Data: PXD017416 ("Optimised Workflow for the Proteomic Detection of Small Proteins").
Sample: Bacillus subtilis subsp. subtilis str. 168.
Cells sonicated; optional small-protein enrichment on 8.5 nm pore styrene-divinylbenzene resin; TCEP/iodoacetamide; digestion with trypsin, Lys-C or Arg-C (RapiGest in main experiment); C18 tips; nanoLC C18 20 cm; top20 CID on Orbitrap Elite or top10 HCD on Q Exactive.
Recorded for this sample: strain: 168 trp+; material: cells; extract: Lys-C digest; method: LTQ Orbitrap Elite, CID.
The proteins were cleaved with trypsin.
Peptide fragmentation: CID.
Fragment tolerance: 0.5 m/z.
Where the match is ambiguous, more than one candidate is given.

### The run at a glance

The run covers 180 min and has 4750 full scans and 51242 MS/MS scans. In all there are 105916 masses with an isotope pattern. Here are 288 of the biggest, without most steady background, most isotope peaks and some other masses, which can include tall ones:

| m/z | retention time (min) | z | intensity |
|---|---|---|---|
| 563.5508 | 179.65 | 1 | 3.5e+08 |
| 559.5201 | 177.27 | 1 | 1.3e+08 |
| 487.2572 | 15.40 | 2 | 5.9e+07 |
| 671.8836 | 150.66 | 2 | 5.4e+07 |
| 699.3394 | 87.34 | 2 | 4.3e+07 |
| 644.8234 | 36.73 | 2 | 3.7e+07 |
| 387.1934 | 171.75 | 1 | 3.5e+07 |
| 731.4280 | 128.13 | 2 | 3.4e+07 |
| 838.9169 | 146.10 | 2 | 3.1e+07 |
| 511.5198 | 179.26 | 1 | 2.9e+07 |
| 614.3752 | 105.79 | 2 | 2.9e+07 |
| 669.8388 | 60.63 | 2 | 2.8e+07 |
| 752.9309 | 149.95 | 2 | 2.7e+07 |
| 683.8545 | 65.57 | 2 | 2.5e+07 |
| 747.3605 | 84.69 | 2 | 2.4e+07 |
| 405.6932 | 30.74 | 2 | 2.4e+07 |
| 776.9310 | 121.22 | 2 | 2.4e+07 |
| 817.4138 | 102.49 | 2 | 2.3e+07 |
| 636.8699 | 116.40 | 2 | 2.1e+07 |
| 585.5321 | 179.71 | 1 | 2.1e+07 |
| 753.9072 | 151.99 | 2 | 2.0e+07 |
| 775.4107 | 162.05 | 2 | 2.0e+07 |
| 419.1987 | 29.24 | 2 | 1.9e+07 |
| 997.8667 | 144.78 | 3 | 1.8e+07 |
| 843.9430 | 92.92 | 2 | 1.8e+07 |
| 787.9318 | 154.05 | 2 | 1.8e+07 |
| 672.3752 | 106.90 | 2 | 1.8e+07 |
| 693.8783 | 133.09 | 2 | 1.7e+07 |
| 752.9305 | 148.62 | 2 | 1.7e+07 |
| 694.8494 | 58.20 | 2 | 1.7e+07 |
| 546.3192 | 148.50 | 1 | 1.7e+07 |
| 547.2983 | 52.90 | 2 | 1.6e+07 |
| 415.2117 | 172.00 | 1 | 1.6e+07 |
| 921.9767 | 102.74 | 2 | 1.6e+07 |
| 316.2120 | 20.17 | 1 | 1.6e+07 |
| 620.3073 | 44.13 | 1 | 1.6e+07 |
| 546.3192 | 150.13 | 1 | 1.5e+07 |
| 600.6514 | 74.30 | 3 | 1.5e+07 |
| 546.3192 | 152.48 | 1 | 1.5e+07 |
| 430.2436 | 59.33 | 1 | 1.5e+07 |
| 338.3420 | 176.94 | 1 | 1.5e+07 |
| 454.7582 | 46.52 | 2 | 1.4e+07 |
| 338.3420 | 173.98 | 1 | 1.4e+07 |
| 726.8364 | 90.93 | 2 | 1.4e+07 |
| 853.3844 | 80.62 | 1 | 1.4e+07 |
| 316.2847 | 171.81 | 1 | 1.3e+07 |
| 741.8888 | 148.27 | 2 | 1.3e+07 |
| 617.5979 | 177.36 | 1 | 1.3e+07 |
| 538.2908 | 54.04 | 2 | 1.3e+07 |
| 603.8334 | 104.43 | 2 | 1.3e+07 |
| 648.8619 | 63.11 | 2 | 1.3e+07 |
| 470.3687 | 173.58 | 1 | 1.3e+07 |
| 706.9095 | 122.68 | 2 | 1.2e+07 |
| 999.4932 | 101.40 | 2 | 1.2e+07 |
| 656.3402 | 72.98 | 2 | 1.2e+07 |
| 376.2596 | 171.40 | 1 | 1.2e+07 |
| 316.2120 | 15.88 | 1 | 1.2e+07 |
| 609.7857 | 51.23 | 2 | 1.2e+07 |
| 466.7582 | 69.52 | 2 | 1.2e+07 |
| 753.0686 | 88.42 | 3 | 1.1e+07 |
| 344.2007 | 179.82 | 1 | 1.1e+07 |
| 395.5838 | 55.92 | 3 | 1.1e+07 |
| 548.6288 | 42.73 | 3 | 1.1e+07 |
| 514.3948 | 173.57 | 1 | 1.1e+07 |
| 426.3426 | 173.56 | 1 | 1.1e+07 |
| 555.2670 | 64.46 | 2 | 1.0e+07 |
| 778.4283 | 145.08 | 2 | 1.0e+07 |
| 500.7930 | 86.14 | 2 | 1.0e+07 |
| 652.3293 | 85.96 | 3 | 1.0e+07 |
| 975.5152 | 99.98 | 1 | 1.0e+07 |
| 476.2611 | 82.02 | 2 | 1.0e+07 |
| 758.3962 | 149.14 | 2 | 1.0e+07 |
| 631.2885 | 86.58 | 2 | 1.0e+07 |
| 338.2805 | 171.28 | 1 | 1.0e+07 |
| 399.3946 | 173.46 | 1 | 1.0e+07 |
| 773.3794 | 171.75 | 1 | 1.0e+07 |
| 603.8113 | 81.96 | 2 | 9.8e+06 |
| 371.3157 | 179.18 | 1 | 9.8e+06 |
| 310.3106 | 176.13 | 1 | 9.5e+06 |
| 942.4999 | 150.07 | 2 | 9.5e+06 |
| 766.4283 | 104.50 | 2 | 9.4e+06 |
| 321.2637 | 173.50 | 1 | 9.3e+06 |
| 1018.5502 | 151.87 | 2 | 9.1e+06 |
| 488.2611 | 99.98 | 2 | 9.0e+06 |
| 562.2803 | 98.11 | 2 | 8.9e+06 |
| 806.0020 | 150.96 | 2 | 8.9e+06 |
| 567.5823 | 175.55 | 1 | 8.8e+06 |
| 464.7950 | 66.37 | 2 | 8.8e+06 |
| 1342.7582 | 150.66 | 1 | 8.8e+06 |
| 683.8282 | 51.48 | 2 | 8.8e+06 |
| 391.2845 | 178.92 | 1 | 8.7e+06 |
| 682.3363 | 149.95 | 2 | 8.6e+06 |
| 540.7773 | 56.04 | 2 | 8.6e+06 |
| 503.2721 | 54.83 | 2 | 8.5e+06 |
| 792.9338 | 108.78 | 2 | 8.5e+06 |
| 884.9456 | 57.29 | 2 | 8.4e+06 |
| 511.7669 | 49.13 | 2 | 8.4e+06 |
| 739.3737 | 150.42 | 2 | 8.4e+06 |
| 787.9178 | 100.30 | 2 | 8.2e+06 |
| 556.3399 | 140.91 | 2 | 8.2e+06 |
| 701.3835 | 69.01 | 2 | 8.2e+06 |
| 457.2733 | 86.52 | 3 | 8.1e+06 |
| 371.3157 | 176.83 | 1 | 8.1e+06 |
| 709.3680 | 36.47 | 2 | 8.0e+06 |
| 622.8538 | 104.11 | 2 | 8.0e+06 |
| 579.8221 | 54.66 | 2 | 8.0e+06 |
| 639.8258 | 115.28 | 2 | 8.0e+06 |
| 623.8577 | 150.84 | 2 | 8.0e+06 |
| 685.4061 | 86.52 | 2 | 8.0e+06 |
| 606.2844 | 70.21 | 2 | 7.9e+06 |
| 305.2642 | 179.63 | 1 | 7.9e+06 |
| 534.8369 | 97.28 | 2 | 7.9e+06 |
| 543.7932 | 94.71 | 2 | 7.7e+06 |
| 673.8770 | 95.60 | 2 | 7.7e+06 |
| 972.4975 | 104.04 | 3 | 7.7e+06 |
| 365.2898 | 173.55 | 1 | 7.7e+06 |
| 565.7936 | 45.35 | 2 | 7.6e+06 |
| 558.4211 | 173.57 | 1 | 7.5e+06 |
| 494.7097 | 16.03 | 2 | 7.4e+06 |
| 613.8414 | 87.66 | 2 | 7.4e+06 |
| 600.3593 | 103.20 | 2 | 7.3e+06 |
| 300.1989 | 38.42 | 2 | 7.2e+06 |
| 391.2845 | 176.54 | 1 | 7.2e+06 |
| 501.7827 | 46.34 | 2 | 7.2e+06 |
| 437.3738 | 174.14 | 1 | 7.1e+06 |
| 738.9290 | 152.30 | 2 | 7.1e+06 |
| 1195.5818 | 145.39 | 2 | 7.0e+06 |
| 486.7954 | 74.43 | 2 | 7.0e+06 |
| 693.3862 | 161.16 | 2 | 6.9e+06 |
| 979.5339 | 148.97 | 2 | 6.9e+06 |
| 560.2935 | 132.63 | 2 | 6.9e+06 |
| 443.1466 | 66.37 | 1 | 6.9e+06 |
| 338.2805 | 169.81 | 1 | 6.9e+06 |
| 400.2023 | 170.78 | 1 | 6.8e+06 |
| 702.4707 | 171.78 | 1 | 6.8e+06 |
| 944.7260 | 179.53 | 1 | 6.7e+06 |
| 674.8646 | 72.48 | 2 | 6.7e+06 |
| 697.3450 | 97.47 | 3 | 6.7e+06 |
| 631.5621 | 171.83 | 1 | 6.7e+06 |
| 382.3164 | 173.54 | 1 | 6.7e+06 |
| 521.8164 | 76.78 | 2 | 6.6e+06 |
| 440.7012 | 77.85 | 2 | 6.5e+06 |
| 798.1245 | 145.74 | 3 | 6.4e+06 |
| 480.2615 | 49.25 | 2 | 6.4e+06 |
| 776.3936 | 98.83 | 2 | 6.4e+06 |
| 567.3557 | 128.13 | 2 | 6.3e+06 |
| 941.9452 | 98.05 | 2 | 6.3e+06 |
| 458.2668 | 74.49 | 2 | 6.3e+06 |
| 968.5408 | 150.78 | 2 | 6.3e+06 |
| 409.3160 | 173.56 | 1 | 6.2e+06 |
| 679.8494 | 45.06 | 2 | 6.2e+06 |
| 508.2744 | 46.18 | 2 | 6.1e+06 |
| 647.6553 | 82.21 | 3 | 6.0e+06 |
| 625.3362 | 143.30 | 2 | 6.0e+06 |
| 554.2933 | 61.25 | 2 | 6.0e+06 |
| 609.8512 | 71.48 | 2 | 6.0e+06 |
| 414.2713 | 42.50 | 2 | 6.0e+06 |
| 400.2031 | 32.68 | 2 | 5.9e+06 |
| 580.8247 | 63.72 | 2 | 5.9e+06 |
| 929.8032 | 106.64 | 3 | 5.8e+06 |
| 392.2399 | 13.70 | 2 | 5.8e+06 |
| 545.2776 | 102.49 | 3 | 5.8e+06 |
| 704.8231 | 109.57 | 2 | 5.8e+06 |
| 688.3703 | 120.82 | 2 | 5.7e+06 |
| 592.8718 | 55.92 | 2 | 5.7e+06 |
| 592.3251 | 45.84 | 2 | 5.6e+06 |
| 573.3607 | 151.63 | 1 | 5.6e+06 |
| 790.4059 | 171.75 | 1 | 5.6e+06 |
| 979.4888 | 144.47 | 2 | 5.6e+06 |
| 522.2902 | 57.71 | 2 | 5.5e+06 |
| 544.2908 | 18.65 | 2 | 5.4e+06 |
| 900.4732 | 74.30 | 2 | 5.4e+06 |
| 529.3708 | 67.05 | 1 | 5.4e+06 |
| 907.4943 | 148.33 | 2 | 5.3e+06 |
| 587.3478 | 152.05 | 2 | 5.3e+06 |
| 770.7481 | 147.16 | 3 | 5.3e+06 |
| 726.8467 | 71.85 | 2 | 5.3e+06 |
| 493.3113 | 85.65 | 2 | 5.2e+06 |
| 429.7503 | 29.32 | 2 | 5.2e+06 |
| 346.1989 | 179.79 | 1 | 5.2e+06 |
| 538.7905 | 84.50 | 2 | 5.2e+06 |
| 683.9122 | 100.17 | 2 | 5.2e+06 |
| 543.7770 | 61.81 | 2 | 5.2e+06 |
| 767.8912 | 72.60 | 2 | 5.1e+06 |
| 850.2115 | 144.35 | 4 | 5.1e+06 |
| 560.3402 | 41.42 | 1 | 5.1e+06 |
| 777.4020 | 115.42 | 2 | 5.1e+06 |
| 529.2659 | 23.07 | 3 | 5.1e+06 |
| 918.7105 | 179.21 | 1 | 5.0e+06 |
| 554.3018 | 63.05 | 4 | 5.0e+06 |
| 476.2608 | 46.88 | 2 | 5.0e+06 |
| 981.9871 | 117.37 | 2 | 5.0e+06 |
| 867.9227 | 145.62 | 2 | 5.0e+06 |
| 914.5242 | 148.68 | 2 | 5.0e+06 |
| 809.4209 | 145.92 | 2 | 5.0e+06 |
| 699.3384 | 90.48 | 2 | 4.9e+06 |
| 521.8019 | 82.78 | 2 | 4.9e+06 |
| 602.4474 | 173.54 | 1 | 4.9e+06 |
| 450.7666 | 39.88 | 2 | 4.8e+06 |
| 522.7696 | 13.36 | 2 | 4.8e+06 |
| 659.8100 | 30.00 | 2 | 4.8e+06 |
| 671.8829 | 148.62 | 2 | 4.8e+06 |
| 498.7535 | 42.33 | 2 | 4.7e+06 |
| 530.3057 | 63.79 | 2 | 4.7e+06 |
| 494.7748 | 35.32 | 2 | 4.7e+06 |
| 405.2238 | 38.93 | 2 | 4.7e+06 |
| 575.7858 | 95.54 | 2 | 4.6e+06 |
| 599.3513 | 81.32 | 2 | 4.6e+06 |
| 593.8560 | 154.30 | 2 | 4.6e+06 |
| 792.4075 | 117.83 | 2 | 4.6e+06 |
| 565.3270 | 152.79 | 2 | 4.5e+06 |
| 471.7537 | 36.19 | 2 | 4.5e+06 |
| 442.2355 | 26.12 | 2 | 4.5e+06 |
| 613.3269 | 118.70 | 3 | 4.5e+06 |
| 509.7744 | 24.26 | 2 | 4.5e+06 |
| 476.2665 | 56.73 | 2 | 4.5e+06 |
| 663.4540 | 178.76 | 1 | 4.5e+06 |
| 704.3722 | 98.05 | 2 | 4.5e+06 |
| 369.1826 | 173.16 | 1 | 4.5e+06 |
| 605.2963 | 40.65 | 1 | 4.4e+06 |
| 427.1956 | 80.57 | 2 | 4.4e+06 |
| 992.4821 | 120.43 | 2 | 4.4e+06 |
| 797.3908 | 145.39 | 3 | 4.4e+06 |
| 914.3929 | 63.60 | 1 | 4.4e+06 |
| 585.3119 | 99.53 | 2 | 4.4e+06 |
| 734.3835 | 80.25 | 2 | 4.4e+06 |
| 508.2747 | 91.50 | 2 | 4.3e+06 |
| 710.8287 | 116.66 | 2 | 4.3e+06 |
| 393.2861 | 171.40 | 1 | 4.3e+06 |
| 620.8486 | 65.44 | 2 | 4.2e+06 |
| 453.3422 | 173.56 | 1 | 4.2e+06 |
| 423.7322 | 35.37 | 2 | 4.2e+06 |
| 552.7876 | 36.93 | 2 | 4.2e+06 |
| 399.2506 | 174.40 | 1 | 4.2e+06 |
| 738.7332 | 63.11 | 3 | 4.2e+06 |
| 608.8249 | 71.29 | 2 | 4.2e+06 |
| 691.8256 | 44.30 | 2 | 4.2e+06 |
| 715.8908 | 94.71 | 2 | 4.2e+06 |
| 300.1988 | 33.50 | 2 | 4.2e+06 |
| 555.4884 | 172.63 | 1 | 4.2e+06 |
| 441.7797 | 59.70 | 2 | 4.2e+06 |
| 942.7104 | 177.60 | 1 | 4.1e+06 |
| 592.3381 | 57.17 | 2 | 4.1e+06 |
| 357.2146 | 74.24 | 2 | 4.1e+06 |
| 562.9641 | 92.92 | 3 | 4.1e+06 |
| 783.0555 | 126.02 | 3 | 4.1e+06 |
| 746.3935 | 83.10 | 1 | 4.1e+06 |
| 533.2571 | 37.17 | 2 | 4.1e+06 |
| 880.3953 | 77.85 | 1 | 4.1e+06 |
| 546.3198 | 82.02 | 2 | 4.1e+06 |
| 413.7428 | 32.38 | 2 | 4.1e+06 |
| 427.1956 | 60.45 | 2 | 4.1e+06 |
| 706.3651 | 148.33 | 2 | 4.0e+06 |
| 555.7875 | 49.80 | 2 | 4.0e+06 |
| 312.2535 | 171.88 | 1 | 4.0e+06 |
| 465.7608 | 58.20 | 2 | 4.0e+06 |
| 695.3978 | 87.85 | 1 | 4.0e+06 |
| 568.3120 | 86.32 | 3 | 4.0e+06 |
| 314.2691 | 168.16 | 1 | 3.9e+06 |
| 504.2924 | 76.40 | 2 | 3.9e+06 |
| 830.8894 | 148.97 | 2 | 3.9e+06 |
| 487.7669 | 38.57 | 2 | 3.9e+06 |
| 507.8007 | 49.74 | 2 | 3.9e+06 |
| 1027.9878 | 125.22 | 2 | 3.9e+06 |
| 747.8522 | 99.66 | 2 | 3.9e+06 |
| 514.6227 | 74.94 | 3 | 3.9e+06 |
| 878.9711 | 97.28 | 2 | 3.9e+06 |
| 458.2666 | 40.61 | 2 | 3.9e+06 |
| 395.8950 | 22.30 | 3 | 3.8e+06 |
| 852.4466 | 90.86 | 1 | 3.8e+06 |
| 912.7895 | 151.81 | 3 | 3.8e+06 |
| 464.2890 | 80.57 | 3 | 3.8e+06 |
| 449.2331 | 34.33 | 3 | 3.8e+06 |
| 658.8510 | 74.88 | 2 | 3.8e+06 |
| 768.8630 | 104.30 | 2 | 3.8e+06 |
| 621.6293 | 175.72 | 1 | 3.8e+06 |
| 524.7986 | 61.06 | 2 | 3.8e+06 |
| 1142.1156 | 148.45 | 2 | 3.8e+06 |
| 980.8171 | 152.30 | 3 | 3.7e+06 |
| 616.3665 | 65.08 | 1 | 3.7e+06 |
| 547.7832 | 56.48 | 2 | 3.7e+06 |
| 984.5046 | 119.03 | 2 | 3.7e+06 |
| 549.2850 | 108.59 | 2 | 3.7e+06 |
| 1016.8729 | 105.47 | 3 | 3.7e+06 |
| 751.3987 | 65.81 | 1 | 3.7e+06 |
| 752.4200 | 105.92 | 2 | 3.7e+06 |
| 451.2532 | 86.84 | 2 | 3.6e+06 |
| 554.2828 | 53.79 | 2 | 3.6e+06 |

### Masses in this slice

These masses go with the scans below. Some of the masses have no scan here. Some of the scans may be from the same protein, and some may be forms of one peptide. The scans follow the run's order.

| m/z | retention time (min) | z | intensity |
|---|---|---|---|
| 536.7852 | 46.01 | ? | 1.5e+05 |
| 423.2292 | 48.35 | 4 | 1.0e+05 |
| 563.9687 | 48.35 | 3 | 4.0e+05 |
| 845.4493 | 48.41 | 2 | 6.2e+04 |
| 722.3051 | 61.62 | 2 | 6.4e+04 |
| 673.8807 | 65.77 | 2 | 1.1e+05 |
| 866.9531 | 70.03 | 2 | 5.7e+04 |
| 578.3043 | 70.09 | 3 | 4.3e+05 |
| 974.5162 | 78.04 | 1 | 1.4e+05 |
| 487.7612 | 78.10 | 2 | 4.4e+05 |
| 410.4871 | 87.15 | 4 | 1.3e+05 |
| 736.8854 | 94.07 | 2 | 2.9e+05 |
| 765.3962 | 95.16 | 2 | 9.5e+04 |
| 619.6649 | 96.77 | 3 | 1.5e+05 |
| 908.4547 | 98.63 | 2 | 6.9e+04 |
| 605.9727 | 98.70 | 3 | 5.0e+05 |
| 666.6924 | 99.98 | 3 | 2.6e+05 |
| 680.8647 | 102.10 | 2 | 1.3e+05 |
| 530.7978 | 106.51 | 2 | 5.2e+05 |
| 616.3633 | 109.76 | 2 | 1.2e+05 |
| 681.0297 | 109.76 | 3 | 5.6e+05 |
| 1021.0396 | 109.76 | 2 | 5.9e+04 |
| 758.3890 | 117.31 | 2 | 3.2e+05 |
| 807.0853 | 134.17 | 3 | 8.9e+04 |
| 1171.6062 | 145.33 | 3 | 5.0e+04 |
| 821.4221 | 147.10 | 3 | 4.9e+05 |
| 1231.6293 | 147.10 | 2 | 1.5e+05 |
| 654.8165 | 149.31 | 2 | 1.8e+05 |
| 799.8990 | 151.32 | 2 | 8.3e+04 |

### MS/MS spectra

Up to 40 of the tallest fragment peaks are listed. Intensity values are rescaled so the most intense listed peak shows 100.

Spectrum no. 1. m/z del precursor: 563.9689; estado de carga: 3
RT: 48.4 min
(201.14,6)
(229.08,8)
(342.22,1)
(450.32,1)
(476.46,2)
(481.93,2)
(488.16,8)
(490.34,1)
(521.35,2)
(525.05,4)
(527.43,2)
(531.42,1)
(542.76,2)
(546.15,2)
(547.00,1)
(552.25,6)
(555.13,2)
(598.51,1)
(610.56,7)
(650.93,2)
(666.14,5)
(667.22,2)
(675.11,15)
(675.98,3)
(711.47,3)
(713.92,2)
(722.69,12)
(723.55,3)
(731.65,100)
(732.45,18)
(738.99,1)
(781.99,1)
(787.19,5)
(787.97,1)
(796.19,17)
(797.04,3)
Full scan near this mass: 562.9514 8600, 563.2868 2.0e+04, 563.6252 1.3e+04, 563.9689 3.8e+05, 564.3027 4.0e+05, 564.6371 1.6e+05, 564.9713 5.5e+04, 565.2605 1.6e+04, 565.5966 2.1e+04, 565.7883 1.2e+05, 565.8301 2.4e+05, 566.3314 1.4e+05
Proposed sequence: VELENGHTVLAHVSGK (99%)
Protein: Translation initiation factor IF-1 (infA, P20458)
What each peak is: 731.65 -> y14^2, 796.19 -> y15^2, 675.11 -> y13^2, 722.69 -> y14-18^2 or y14-17^2, 488.16 -> y14^3, 229.08 -> b2, 610.56 -> y12^2, 201.14 -> a2, 711.47 -> y7

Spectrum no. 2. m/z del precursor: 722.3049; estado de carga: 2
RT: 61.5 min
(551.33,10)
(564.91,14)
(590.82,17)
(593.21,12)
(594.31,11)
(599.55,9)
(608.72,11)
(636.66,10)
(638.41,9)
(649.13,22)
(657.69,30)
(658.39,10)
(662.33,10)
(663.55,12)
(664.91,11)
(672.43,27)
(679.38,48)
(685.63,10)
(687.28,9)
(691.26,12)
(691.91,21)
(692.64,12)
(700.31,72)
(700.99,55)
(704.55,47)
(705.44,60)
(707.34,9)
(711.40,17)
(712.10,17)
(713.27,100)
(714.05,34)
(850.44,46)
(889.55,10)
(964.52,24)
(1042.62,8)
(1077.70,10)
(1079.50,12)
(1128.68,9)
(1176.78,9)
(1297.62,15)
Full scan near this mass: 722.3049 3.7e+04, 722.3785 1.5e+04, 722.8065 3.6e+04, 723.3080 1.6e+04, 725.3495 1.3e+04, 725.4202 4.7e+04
Proposed sequence: (+43.01)-GYTDNPDSEFQK (85%) / something else (15%)
Protein: Poly(glycerol-phosphate) alpha-glucosyltransferase (tagE, P13484)
What each peak is: 713.27 -> p-18^2, 850.44 -> y7, 672.43 -> y11^2, 964.52 -> y8, 590.82 -> y10^2, 1297.62 -> b11, 691.26 -> b6, 1079.50 -> y9, 594.31 -> b5, 551.33 -> y4, 638.41 -> y5

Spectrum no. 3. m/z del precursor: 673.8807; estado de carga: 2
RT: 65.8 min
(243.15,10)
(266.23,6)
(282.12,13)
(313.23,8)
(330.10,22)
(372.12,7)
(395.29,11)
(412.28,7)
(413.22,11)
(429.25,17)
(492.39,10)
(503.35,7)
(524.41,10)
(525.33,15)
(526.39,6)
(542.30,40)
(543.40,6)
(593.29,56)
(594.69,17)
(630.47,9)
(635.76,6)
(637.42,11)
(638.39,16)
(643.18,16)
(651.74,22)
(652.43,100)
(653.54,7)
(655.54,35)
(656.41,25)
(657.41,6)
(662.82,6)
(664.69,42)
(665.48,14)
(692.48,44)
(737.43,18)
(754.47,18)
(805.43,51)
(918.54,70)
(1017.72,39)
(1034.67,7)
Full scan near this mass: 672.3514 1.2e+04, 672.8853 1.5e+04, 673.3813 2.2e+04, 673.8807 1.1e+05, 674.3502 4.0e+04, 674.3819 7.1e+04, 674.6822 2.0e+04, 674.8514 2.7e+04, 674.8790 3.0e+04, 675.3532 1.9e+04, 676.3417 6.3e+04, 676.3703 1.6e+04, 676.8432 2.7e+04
Proposed sequence: TGK(+43.01)VLLVTEDTK (90%)
Protein: 2-oxoisovalerate dehydrogenase subunit beta (bfmBAB, P37941)
What each peak is: 918.54 -> y8, 593.29 -> y5, 805.43 -> y7, 692.48 -> y6, 664.69 -> p-18^2, 542.30 -> b5, 1017.72 -> y9, 655.54 -> b6, 330.10 -> b3, 754.47 -> b7, 737.43 -> b7-17, 429.25 -> b4, 638.39 -> b6-17, 525.33 -> b5-17, 637.42 -> b6-18, 524.41 -> b5-18, 492.39 -> y4, 313.23 -> b3-17, 412.28 -> b4-17, 526.39 -> b5-17 isotope, 543.40 -> b5 isotope

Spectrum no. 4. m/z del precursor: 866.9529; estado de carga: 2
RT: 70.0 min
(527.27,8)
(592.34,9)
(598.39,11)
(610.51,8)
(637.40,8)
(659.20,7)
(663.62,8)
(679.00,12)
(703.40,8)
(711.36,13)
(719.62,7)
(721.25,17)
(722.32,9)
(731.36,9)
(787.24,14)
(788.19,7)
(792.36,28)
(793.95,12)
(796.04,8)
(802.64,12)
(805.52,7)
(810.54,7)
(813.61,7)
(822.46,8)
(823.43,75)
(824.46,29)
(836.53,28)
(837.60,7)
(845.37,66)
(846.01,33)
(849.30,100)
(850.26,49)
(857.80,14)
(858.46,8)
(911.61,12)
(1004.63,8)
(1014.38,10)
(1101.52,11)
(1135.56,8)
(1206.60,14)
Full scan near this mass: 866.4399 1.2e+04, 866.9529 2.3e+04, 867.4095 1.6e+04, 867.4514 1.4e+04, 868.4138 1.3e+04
Relative to scan 1, this peptide measures about 43.01 Da heavier. Shared peaks include scan 1's y7, y12^2, y14^2 and y15^2.
Proposed sequence: (+43.01)-VELENGHTVLAHVSGK (85%) / something else (15%)
Protein: Translation initiation factor IF-1 (infA, P20458)
What each peak is: 1206.60 -> b11, 857.80 -> p-18^2, 711.36 -> y7, 793.95 -> b15^2, 911.61 -> y9, 598.39 -> y6, 731.36 -> y14^2, 1135.56 -> b10, 796.04 -> y15^2, 610.51 -> y12^2, 527.27 -> y5, 822.46 -> b7, 810.54 -> y8

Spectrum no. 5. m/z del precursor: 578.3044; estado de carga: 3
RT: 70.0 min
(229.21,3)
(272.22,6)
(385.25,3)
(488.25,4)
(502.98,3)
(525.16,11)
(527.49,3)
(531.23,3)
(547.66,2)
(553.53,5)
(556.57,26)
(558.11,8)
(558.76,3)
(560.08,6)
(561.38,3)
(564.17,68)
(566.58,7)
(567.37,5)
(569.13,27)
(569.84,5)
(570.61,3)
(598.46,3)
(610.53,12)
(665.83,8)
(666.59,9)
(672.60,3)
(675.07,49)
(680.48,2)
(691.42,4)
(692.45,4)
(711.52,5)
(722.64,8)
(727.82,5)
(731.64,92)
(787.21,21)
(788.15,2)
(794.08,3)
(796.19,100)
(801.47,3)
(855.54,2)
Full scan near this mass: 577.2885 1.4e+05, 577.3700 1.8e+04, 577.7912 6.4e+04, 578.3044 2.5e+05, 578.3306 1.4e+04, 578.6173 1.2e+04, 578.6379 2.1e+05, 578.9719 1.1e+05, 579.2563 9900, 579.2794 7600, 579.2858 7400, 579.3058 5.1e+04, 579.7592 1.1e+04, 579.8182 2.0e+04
Same neutral mass as scan 4, at another charge and at about the same time. Recurring here: scan 4's b15^2, y5, y6, y7, y12^2, y14^2 and y15^2.
Proposed sequence: (+43.01)-VELENGHTVLAHVSGK (80%) / something else (20%)
Protein: Translation initiation factor IF-1 (infA, P20458), if the peptide is right
What each peak is: 796.19 -> y15^2, 731.64 -> y14^2, 675.07 -> y13^2, 787.21 -> y15-18^2 or y15-17^2, 610.53 -> y12^2, 525.16 -> y10^2 or y15-18^3, 665.83 -> y13-18^2, 272.22 -> b2, 711.52 -> y7, 553.53 -> y11^2, 598.46 -> y6, 385.25 -> b3, 527.49 -> y5, 794.08 -> b15^2

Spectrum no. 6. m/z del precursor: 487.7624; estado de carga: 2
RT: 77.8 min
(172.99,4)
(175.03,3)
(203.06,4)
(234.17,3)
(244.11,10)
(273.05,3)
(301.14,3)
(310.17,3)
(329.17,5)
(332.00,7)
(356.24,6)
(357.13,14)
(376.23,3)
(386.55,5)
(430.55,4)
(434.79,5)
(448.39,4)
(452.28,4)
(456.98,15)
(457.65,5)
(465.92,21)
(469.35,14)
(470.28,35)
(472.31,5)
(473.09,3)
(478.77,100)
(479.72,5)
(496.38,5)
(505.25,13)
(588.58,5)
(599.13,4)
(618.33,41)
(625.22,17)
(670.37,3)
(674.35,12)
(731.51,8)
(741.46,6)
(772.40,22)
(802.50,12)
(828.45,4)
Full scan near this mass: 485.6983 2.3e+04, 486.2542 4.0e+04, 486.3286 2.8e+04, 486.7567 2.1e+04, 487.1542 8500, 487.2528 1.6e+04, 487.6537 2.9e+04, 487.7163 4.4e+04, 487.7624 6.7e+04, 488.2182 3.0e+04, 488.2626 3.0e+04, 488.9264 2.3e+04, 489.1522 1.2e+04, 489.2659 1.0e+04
Proposed sequence: (+43.01)-EAIIEAASK (90%)
Protein: 2-oxoisovalerate dehydrogenase subunit beta (bfmBAB, P37941)
What each peak is: 478.77 -> p-18^2, 618.33 -> y6, 470.28 -> b4, 357.13 -> b3, 505.25 -> y5, 802.50 -> y8, 244.11 -> b2, 731.51 -> y7, 741.46 -> b7, 329.17 -> a3, 452.28 -> b4-18, 172.99 -> b1, 828.45 -> b8, 670.37 -> b6, 234.17 -> y2, 376.23 -> y4

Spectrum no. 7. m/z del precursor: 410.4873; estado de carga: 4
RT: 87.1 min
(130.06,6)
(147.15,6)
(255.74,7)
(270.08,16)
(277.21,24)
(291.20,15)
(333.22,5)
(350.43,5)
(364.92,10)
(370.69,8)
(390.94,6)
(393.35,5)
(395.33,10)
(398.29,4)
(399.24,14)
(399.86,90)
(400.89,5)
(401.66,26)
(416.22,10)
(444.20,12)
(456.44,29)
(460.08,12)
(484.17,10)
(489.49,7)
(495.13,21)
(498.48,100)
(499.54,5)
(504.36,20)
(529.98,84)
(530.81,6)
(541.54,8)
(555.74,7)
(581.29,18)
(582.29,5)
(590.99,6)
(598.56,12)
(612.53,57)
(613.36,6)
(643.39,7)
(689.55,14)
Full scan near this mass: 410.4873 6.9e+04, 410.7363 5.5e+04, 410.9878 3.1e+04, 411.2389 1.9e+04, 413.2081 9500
Proposed sequence: (+43.01)-IRMHFIRILPGDK (80%) / something else (20%)
Protein: Translation initiation factor IF-1 (infA, P20458), if the peptide is right
What each peak is: 498.48 -> b12^3, 399.86 -> y7^2, 529.98 -> y9^2, 612.53 -> b9^2, 456.44 -> y8^2, 495.13 -> y12^3, 581.29 -> b4, 291.20 -> b4^2, 689.55 -> b11^2, 399.24 -> y4-17 or y10^3, 460.08 -> b11^3, 444.20 -> b3, 598.56 -> y10^2, 416.22 -> y4, 364.92 -> b5^2, 555.74 -> b8^2, 147.15 -> y1, 130.06 -> y1-17, 582.29 -> b4 isotope, 398.29 -> y4-18

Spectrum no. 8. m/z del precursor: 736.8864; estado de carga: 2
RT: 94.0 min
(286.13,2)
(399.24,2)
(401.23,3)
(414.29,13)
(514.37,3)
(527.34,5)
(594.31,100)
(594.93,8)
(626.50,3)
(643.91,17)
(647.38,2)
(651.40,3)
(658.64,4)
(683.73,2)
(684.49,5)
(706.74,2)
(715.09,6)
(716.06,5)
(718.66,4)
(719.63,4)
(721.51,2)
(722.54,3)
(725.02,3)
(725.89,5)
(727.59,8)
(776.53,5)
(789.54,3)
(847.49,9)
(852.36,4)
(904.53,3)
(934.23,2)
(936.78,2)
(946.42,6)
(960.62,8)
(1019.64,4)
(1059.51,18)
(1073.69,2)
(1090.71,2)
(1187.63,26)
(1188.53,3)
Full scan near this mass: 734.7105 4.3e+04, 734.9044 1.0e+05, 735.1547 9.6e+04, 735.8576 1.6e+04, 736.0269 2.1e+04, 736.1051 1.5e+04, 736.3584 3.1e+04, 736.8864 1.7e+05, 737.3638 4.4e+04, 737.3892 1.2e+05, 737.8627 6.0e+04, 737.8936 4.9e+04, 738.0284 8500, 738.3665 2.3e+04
Proposed sequence: GEVPADDYVLPIGK (99%)
Protein: 2-oxoisovalerate dehydrogenase subunit beta (bfmBAB, P37941)
What each peak is: 594.31 -> y11^2, 1187.63 -> y11, 1059.51 -> b10, 643.91 -> y12^2, 414.29 -> y4, 847.49 -> b8, 946.42 -> b9, 527.34 -> y5, 1019.64 -> y9, 789.54 -> y7, 904.53 -> y8, 1188.53 -> y11 isotope, 626.50 -> y6, 286.13 -> b3, 1090.71 -> y10

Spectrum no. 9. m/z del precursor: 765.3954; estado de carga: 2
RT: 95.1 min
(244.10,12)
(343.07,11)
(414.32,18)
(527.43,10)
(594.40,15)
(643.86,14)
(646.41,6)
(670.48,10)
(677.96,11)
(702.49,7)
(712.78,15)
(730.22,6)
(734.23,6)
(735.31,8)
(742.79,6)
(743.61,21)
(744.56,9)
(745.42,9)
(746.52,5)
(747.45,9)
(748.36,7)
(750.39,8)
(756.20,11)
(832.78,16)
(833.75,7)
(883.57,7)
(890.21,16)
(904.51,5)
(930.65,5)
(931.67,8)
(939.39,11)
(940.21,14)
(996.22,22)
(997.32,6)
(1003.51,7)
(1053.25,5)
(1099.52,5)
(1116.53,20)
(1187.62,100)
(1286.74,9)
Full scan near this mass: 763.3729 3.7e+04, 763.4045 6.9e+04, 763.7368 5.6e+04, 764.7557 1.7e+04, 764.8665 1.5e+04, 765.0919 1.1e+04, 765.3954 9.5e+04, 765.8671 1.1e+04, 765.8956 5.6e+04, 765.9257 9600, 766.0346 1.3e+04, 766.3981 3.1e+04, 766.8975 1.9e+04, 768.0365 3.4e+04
Proposed sequence: (+57.02)-GEVPADDYVLPIGK (35%) / something else (65%)
Protein: 2-oxoisovalerate dehydrogenase subunit beta (bfmBAB, P37941), if the peptide is right
What each peak is: 1187.62 -> y11, 1116.53 -> b10, 414.32 -> y4, 594.40 -> y11^2, 643.86 -> y12^2, 244.10 -> b2, 343.07 -> b3, 756.20 -> p-18^2, 527.43 -> y5, 1286.74 -> y12, 1003.51 -> b9, 1099.52 -> b10-17

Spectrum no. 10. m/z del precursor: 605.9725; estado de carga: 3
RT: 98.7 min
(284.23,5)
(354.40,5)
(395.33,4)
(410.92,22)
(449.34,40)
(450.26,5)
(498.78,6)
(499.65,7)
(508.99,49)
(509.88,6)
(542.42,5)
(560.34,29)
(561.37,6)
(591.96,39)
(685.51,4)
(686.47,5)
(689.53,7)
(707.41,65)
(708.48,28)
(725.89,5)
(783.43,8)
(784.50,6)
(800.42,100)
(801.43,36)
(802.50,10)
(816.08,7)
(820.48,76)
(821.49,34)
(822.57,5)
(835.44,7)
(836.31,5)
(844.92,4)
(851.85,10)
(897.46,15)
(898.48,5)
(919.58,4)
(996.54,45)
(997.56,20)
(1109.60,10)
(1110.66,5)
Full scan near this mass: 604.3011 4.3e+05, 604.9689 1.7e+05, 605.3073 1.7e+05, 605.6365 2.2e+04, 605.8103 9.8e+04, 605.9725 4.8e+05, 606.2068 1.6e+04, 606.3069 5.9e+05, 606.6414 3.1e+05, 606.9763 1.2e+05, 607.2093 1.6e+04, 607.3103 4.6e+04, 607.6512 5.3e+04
Proposed sequence: (+43.01)-AAVRDEDPVLFFEHK (85%) / something else (15%)
Protein: 2-oxoisovalerate dehydrogenase subunit beta (bfmBAB, P37941)
What each peak is: 800.42 -> b7, 820.48 -> y6, 707.41 -> y5, 508.99 -> y8^2, 996.54 -> b9, 449.34 -> b8^2, 801.43 -> b7 isotope, 821.49 -> y6 isotope, 560.34 -> y4, 708.48 -> y5 isotope, 410.92 -> y6^2, 997.56 -> b9 isotope, 897.46 -> b8, 851.85 -> y14^2, 1109.60 -> b10, 783.43 -> b7-17, 816.08 -> y13^2, 835.44 -> b14^2, 561.37 -> y4 isotope, 498.78 -> b9^2, 284.23 -> y2, 1110.66 -> b10 isotope, 898.48 -> b8 isotope, 354.40 -> y5^2, 919.58 -> y7, 395.33 -> y3-18, 685.51 -> b6

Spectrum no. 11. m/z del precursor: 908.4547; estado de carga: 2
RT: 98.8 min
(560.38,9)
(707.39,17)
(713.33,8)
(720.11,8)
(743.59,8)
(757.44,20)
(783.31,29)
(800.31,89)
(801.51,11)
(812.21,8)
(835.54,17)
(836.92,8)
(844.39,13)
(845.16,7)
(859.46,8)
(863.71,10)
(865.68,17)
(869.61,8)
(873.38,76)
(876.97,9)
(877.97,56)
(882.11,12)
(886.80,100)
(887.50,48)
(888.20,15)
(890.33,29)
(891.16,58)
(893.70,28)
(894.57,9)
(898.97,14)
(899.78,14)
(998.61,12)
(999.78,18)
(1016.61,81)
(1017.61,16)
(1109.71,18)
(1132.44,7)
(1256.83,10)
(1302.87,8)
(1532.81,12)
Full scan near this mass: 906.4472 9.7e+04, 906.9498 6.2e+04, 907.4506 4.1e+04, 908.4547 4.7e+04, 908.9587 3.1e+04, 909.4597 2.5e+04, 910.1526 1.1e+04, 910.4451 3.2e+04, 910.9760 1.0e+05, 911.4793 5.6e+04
Proposed sequence: no reliable match

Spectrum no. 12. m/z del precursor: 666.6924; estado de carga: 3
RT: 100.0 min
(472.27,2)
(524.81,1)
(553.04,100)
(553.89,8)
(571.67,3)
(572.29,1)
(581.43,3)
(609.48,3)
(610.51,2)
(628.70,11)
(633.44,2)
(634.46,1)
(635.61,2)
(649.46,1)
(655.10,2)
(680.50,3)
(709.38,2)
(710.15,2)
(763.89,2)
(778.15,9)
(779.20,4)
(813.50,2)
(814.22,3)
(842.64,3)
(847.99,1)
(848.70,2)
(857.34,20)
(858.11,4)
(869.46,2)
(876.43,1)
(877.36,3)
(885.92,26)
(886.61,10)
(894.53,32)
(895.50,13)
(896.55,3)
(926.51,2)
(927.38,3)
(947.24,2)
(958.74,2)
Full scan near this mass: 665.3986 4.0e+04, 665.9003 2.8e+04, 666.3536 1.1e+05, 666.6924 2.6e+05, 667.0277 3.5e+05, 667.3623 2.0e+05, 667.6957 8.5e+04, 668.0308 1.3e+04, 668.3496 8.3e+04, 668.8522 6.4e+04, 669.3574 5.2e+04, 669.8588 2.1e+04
Proposed sequence: DGISAHVVDLRTVYPLDK (99%)
Protein: 2-oxoisovalerate dehydrogenase subunit beta (bfmBAB, P37941)
What each peak is: 553.04 -> y9^2, 894.53 -> b9, 857.34 -> y15^2, 895.50 -> b9 isotope, 628.70 -> y17^3, 778.15 -> y13^2, 680.50 -> b7, 581.43 -> b6, 472.27 -> y4

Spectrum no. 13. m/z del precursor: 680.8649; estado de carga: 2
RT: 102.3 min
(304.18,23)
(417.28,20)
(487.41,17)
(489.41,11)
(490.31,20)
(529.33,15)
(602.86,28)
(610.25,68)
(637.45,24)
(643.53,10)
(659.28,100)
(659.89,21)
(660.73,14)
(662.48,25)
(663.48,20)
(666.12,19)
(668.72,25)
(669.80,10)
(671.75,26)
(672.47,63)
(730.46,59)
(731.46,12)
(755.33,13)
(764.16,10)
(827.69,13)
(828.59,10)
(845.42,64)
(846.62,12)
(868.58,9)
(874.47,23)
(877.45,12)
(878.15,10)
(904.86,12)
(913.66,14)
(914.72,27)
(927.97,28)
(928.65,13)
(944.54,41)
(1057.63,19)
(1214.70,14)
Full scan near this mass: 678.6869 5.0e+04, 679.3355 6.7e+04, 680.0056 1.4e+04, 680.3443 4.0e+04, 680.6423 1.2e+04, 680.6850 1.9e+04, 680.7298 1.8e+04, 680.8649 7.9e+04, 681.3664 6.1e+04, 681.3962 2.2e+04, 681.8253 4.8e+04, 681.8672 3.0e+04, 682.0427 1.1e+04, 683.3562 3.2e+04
Proposed sequence: (+43.01)-LFLVDSRPQDK (80%) / something else (20%)
Protein: Poly(glycerol-phosphate) alpha-glucosyltransferase (tagE, P13484), if the peptide is right
What each peak is: 845.42 -> y7, 730.46 -> y6, 944.54 -> y8, 602.86 -> y10^2, 671.75 -> p-18^2, 304.18 -> b2, 874.47 -> b7, 417.28 -> b3, 1057.63 -> y9, 487.41 -> y4, 529.33 -> y9^2, 1214.70 -> b10, 731.46 -> y6 isotope, 643.53 -> y5

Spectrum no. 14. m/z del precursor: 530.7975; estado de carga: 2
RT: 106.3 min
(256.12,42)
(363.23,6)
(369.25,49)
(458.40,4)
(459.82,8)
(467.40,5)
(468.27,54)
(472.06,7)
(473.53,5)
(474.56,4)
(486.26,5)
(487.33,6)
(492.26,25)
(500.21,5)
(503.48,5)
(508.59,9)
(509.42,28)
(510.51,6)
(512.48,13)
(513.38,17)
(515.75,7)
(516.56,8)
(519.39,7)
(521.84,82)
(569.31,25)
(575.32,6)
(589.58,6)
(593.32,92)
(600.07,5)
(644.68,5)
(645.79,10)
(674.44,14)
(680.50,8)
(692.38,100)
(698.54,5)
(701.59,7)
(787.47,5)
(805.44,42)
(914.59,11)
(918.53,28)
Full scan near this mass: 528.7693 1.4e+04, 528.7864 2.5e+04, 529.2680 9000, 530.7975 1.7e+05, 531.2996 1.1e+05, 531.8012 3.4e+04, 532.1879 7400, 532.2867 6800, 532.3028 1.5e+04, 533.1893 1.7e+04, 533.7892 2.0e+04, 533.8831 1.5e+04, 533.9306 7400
Compared with scan 3, the neutral mass is about 286.17 Da lighter. Recurring here: that scan's y4, y5, y6, y7 and y8. Moved by the same mass: scan 3's b5 to 256.12 (b2 here), b6 to 369.25 (b3 here), b7 to 468.27 (b4 here).
Proposed sequence: (+43.01)-VLLVTEDTK (90%)
Protein: 2-oxoisovalerate dehydrogenase subunit beta (bfmBAB, P37941)
What each peak is: 692.38 -> y6, 593.32 -> y5, 521.84 -> p-18^2, 468.27 -> b4, 369.25 -> b3, 256.12 -> b2, 805.44 -> y7, 918.53 -> y8, 492.26 -> y4, 569.31 -> b5, 674.44 -> y6-18, 914.59 -> b8, 459.82 -> y8^2, 680.50 -> b6-18, 363.23 -> y3, 575.32 -> y5-18, 698.54 -> b6, 787.47 -> y7-18

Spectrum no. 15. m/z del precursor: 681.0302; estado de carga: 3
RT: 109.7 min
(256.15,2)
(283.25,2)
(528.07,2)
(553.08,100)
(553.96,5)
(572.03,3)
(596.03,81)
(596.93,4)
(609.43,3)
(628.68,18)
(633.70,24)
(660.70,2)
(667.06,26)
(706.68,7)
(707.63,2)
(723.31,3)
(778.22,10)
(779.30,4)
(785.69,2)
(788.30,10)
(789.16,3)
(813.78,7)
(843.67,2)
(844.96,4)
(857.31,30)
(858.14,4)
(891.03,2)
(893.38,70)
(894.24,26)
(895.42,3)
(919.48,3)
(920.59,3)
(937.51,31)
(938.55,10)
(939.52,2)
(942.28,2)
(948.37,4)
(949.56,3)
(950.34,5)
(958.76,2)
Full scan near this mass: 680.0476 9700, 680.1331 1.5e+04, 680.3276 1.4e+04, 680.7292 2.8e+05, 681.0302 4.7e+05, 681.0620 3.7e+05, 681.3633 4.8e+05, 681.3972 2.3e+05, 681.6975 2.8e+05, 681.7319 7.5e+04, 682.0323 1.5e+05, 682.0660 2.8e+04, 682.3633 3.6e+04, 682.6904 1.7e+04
Proposed sequence: (+43.01)-DGISAHVVDLRTVYPLDK (35%) / something else (65%)
Protein: 2-oxoisovalerate dehydrogenase subunit beta (bfmBAB, P37941), if the peptide is right
What each peak is: 553.08 -> y9^2, 937.51 -> b9, 857.31 -> y15^2, 628.68 -> y17^3, 938.55 -> b9 isotope, 778.22 -> y13^2, 813.78 -> y14^2, 723.31 -> b7, 919.48 -> b9-18, 785.69 -> b14^2

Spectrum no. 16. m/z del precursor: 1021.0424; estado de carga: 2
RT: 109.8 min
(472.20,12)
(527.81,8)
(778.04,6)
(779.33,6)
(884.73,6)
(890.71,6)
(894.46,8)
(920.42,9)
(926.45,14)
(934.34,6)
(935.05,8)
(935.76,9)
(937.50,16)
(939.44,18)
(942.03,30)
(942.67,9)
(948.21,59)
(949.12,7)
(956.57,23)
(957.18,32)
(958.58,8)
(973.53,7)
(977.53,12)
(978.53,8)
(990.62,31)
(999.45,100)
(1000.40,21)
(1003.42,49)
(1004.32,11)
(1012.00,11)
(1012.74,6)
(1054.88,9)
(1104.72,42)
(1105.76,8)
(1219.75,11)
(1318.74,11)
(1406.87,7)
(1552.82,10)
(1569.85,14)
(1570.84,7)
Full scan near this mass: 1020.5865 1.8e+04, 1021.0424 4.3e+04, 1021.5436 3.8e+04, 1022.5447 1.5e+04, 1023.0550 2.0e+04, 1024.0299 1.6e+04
Against scan 12, the neutral mass is about 43.01 Da heavier. Shared peaks include scan 12's y4 and y13^2. Shifted by that mass: that scan's b9 to 937.50.
Proposed sequence: (+43.01)-DGISAHVVDLRTVYPLDK (75%) / something else (25%)
Protein: 2-oxoisovalerate dehydrogenase subunit beta (bfmBAB, P37941), if the peptide is right
What each peak is: 948.21 -> b17^2, 1104.72 -> y9, 942.03 -> y17^2, 937.50 -> b9, 1569.85 -> b14, 472.20 -> y4, 1219.75 -> y10, 1318.74 -> y11, 1012.00 -> p-18^2, 1552.82 -> b14-17, 920.42 -> b9-17, 1105.76 -> y9 isotope, 1406.87 -> b13, 1570.84 -> b14 isotope, 973.53 -> y8-18, 778.04 -> y13^2, 890.71 -> b16^2

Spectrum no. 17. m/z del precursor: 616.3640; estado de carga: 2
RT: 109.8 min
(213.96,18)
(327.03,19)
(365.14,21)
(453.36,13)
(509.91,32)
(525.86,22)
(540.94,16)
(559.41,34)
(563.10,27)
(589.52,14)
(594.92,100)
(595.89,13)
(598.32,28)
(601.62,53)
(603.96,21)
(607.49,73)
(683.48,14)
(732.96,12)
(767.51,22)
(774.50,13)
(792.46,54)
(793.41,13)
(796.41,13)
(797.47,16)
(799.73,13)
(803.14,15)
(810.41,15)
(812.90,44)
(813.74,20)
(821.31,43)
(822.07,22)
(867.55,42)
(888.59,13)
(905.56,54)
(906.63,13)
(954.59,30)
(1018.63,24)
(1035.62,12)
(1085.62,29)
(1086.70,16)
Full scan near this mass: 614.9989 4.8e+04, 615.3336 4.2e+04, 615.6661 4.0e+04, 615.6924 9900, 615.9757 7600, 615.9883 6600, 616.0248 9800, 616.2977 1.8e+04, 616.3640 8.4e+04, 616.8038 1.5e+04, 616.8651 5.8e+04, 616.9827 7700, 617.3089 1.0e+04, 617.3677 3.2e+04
Proposed sequence: (+43.01)-AVIISRLASMK (85%) / something else (15%)
Protein: Poly(glycerol-phosphate) alpha-glucosyltransferase (tagE, P13484)
What each peak is: 607.49 -> p-18^2, 905.56 -> y8, 792.46 -> y7, 867.55 -> b8, 559.41 -> y10^2, 509.91 -> y9^2, 954.59 -> b9, 1085.62 -> b10, 1018.63 -> y9, 365.14 -> y3, 1086.70 -> b10 isotope, 683.48 -> b6, 793.41 -> y7 isotope, 453.36 -> y8^2, 888.59 -> y8-17, 796.41 -> b7, 774.50 -> y7-18, 906.63 -> y8 isotope

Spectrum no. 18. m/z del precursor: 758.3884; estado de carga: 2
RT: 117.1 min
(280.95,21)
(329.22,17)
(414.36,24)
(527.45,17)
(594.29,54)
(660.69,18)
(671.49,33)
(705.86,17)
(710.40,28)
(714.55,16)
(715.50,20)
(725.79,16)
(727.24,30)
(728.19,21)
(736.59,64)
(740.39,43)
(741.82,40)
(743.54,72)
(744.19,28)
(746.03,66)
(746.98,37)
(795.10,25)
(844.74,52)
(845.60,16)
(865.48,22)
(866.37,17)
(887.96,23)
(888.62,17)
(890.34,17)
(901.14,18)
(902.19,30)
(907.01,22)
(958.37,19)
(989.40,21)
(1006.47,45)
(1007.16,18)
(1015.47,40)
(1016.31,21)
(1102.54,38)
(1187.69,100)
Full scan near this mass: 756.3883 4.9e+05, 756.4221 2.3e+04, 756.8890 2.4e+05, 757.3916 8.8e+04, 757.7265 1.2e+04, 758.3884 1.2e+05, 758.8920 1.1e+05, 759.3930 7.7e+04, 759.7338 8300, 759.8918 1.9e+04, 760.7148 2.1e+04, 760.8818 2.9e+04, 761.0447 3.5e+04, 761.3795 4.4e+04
Proposed sequence: (+43.01)-GEVPADDYVLPIGK (40%) / something else (60%)
Protein: 2-oxoisovalerate dehydrogenase subunit beta (bfmBAB, P37941), if the peptide is right
What each peak is: 1187.69 -> y11, 594.29 -> b6-18 or y11^2, 1102.54 -> b10, 727.24 -> b7, 414.36 -> y4, 989.40 -> b9, 527.45 -> y5, 890.34 -> b8, 329.22 -> b3

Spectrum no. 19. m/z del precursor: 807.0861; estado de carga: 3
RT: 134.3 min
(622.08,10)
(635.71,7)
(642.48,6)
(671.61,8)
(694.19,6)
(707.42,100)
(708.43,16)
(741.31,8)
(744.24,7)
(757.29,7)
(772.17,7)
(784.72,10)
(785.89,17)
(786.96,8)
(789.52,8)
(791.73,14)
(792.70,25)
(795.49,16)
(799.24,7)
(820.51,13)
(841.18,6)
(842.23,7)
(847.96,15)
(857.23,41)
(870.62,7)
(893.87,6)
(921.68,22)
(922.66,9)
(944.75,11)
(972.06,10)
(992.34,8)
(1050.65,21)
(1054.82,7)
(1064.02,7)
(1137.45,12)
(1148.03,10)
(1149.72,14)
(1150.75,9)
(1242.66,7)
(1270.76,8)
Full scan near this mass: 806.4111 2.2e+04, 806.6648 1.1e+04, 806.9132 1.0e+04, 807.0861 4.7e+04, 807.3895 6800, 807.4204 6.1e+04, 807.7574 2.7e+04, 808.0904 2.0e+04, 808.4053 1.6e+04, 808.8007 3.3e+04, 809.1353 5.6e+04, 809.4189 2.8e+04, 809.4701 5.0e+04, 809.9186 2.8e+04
Proposed sequence: AKDDVIEVEGTIVETLPNAMFK (90%)
Protein: Translation initiation factor IF-1 (infA, P20458)
What each peak is: 707.42 -> y6, 857.23 -> b16^2, 921.68 -> y8, 1050.65 -> y9, 708.43 -> y6 isotope, 847.96 -> b16-18^2, 791.73 -> b15-18^2, 1149.72 -> y10, 820.51 -> y7, 1137.45 -> b21^2, 1150.75 -> y10 isotope, 922.66 -> y8 isotope, 1270.76 -> b12, 870.62 -> b8, 1054.82 -> b20-18^2, 642.48 -> b6

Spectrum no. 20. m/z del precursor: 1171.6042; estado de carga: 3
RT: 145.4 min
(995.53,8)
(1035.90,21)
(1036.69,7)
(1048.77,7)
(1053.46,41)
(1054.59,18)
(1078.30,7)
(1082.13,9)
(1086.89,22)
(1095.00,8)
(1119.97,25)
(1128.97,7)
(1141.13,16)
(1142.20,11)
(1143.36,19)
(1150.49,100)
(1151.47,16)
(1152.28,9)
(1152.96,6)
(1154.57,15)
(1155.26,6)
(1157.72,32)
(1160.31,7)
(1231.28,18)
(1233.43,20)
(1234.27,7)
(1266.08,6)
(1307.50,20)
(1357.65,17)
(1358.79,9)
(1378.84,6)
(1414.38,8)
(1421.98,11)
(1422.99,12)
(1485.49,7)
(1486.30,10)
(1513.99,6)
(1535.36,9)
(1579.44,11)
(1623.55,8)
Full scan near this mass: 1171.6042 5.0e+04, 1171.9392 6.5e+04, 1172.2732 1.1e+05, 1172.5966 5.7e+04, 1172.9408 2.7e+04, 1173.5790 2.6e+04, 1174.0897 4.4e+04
Proposed sequence: (+43.01)-LISGEQETFFFTPHTIDKPLDPAVLNVPSEK (30%) / something else (70%)
Protein: Poly(glycerol-phosphate) alpha-glucosyltransferase (tagE, P13484), if the peptide is right
What each peak is: 1150.49 -> y21-18^2 or y11-18, 1053.46 -> y10, 1035.90 -> y19^2, 1233.43 -> y22^2, 1054.59 -> y10 isotope, 1357.65 -> y24^2, 1421.98 -> y25^2, 1082.13 -> y29^3, 1378.84 -> y13

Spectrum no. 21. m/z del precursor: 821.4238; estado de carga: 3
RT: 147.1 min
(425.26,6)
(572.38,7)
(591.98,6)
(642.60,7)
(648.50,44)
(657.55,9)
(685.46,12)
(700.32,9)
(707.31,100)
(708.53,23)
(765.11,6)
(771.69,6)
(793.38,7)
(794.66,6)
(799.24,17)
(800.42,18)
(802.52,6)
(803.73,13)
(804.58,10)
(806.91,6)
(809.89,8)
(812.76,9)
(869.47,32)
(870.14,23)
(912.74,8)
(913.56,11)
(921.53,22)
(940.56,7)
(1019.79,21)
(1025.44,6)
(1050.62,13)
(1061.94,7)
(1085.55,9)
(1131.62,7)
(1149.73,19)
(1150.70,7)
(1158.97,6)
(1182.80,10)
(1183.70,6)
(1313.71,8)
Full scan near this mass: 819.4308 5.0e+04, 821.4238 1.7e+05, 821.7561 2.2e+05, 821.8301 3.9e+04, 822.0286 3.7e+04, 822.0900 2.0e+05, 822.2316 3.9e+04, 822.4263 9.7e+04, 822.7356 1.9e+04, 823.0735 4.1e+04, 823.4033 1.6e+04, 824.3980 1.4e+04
Proposed sequence: (+43.01)-AKDDVIEVEGTIVETLPNAMFK (30%) / AK(+43.01)DDVIEVEGTIVETLPNAMFK (5%) / something else (65%)
The doubt is over which residue is modified.
Protein: Translation initiation factor IF-1 (infA, P20458), if the peptide is right
What each peak is (best match): 707.31 -> y6 or b13^2, 648.50 -> b12-18^2, 869.47 -> b16-18^2, 921.53 -> y8, 1019.79 -> b19^2, 1149.73 -> y10, 1050.62 -> y9, 685.46 -> b6, 913.56 -> b8, 657.55 -> b12^2, 1313.71 -> b12, 572.38 -> b5, 1150.70 -> y10 isotope, 1131.62 -> y10-18, 591.98 -> b11-18^2, 425.26 -> y3, 802.52 -> y7-18, 771.69 -> b14^2

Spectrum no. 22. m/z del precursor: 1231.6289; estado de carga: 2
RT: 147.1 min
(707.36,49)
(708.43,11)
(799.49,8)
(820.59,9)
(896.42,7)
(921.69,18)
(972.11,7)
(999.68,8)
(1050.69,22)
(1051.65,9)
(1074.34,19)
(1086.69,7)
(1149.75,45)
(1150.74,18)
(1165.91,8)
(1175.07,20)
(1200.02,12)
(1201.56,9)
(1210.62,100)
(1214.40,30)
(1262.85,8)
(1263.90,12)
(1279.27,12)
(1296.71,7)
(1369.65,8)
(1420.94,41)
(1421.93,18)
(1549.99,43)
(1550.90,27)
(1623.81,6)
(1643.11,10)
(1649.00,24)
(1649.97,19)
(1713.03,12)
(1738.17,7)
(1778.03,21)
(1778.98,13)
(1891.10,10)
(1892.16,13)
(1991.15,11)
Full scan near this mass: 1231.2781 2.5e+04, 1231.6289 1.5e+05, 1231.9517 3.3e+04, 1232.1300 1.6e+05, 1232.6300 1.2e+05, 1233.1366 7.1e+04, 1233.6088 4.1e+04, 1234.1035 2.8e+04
Compared with scan 19, this peptide measures about 43.01 Da heavier. Recurring here: that scan's y6, y7, y8, y9 and y10.
Proposed sequence: (+43.01)-AKDDVIEVEGTIVETLPNAMFK (75%) / AK(+43.01)DDVIEVEGTIVETLPNAMFK (10%) / something else (15%)
The doubt is over which residue is modified.
Protein: Translation initiation factor IF-1 (infA, P20458)
What each peak is (best match): 707.36 -> y6, 1149.75 -> y10, 1549.99 -> y14, 1420.94 -> y13, 1550.90 -> y14 isotope, 1649.00 -> y15, 1050.69 -> y9, 1778.03 -> y16, 1175.07 -> y21^2, 1649.97 -> y15 isotope, 1150.74 -> y10 isotope, 1421.93 -> y13 isotope, 921.69 -> y8, 1892.16 -> y17 isotope, 1778.98 -> y16 isotope, 708.43 -> y6 isotope, 1891.10 -> y17, 820.59 -> y7, 1051.65 -> y9 isotope, 1165.91 -> y21-18^2, 1262.85 -> y11, 896.42 -> b8-17, 1296.71 -> b12-17, 1738.17 -> b16-18

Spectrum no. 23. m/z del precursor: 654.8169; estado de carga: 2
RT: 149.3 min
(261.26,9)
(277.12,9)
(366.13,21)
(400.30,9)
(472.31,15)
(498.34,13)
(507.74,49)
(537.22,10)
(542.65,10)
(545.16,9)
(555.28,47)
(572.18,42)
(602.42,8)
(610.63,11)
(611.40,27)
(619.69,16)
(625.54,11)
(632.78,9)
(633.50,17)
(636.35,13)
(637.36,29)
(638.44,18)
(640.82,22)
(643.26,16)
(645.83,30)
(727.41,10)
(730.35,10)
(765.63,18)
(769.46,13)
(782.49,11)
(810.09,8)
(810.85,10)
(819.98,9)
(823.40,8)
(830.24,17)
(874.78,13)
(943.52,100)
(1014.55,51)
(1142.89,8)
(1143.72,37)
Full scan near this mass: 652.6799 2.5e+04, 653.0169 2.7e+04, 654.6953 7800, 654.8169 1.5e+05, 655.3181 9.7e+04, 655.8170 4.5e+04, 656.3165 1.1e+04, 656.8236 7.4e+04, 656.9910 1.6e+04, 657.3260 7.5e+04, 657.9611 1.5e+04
Proposed sequence: (+43.01)-VEAAMRELAEF (70%) / something else (30%)
Protein: 2-oxoisovalerate dehydrogenase subunit beta (bfmBAB, P37941), if the peptide is right
What each peak is: 943.52 -> b8, 1014.55 -> b9, 507.74 -> b9^2, 572.18 -> b10^2, 1143.72 -> b10, 645.83 -> p-18^2, 366.13 -> y3, 830.24 -> b7, 472.31 -> b8^2, 545.16 -> b5, 277.12 -> y2-18

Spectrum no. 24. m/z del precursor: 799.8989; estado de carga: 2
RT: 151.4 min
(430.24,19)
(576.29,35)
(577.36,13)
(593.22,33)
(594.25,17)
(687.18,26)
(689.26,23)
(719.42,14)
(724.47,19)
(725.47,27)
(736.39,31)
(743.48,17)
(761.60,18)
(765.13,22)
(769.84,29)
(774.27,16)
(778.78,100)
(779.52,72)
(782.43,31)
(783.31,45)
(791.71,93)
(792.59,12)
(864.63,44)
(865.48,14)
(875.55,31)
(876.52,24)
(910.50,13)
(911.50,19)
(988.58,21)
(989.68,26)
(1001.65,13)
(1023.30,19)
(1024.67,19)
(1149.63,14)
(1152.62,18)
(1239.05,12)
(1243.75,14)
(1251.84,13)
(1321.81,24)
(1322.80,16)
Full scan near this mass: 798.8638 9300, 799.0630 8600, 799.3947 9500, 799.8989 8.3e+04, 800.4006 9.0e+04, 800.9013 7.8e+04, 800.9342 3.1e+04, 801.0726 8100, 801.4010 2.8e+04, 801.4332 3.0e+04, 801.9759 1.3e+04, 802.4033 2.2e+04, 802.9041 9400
Proposed sequence: (+43.01)-SVMSYIDAINLAMK (35%) / something else (65%)
Protein: 2-oxoisovalerate dehydrogenase subunit beta (bfmBAB, P37941), if the peptide is right
What each peak is: 576.29 -> y5, 593.22 -> b5-18, 875.55 -> y8, 1321.81 -> b12, 689.26 -> y6, 988.58 -> y9, 430.24 -> b4-18, 724.47 -> b6, 743.48 -> y7-17, 1322.80 -> b12 isotope, 577.36 -> y5 isotope, 910.50 -> b8

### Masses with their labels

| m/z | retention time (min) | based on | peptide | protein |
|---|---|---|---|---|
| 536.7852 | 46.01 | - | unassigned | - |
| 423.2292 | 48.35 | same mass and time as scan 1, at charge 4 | VELENGHTVLAHVSGK | infA |
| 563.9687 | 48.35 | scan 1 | VELENGHTVLAHVSGK | infA |
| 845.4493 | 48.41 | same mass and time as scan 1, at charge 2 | VELENGHTVLAHVSGK | infA |
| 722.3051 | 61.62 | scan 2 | (+43.01)-GYTDNPDSEFQK | tagE |
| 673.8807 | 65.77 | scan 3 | TGK(+43.01)VLLVTEDTK | bfmBAB |
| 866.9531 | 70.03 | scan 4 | (+43.01)-VELENGHTVLAHVSGK | infA |
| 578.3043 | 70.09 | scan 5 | (+43.01)-VELENGHTVLAHVSGK (uncertain) | infA, if the peptide is right |
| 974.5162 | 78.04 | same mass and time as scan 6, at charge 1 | (+43.01)-EAIIEAASK | bfmBAB |
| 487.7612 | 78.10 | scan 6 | (+43.01)-EAIIEAASK | bfmBAB |
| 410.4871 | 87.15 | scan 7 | (+43.01)-IRMHFIRILPGDK (uncertain) | infA, if the peptide is right |
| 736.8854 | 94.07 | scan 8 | GEVPADDYVLPIGK | bfmBAB |
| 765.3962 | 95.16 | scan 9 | (+57.02)-GEVPADDYVLPIGK (only a guess) | bfmBAB, if the peptide is right |
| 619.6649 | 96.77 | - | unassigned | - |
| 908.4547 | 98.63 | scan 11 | unassigned | - |
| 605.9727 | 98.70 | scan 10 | (+43.01)-AAVRDEDPVLFFEHK | bfmBAB |
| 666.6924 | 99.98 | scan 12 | DGISAHVVDLRTVYPLDK | bfmBAB |
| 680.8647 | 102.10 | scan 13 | (+43.01)-LFLVDSRPQDK (uncertain) | tagE, if the peptide is right |
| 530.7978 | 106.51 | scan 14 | (+43.01)-VLLVTEDTK | bfmBAB |
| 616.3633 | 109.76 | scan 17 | (+43.01)-AVIISRLASMK | tagE |
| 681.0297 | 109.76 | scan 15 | (+43.01)-DGISAHVVDLRTVYPLDK (only a guess) | bfmBAB, if the peptide is right |
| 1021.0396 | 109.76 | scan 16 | (+43.01)-DGISAHVVDLRTVYPLDK (uncertain) | bfmBAB, if the peptide is right |
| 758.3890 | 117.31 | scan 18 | (+43.01)-GEVPADDYVLPIGK (only a guess) | bfmBAB, if the peptide is right |
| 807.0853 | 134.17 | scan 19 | AKDDVIEVEGTIVETLPNAMFK | infA |
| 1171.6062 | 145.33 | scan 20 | (+43.01)-LISGEQETFFFTPHTIDKPLDPAVLNVPSEK (only a guess) | tagE, if the peptide is right |
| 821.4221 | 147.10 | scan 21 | (+43.01)-AKDDVIEVEGTIVETLPNAMFK (only a guess) | infA, if the peptide is right |
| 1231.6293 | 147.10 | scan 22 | (+43.01)-AKDDVIEVEGTIVETLPNAMFK (site uncertain) | infA |
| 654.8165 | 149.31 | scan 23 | (+43.01)-VEAAMRELAEF (uncertain) | bfmBAB, if the peptide is right |
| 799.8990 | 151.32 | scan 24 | (+43.01)-SVMSYIDAINLAMK (only a guess) | bfmBAB, if the peptide is right |

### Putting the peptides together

- Scans 1, 4, 19 and 22: 2 peptides of Translation initiation factor IF-1 (infA, P20458). These scans cover residues 2-39 of its 72 residues. Scans 5, 7 and 21 may belong here too.
- Scans 2 and 17: 2 peptides of Poly(glycerol-phosphate) alpha-glucosyltransferase (tagE, P13484). These scans cover residues 350-360 and 410-421 of its 673 residues. Scans 13 and 20 may belong here too.
- Scans 3, 6, 8, 10, 12 and 14: 6 peptides of 2-oxoisovalerate dehydrogenase subunit beta (bfmBAB, P37941). These scans cover residues 160-174, 182-195 and 227-265 of its 327 residues. Scans 9, 15, 16, 18, 23 and 24 may belong here too.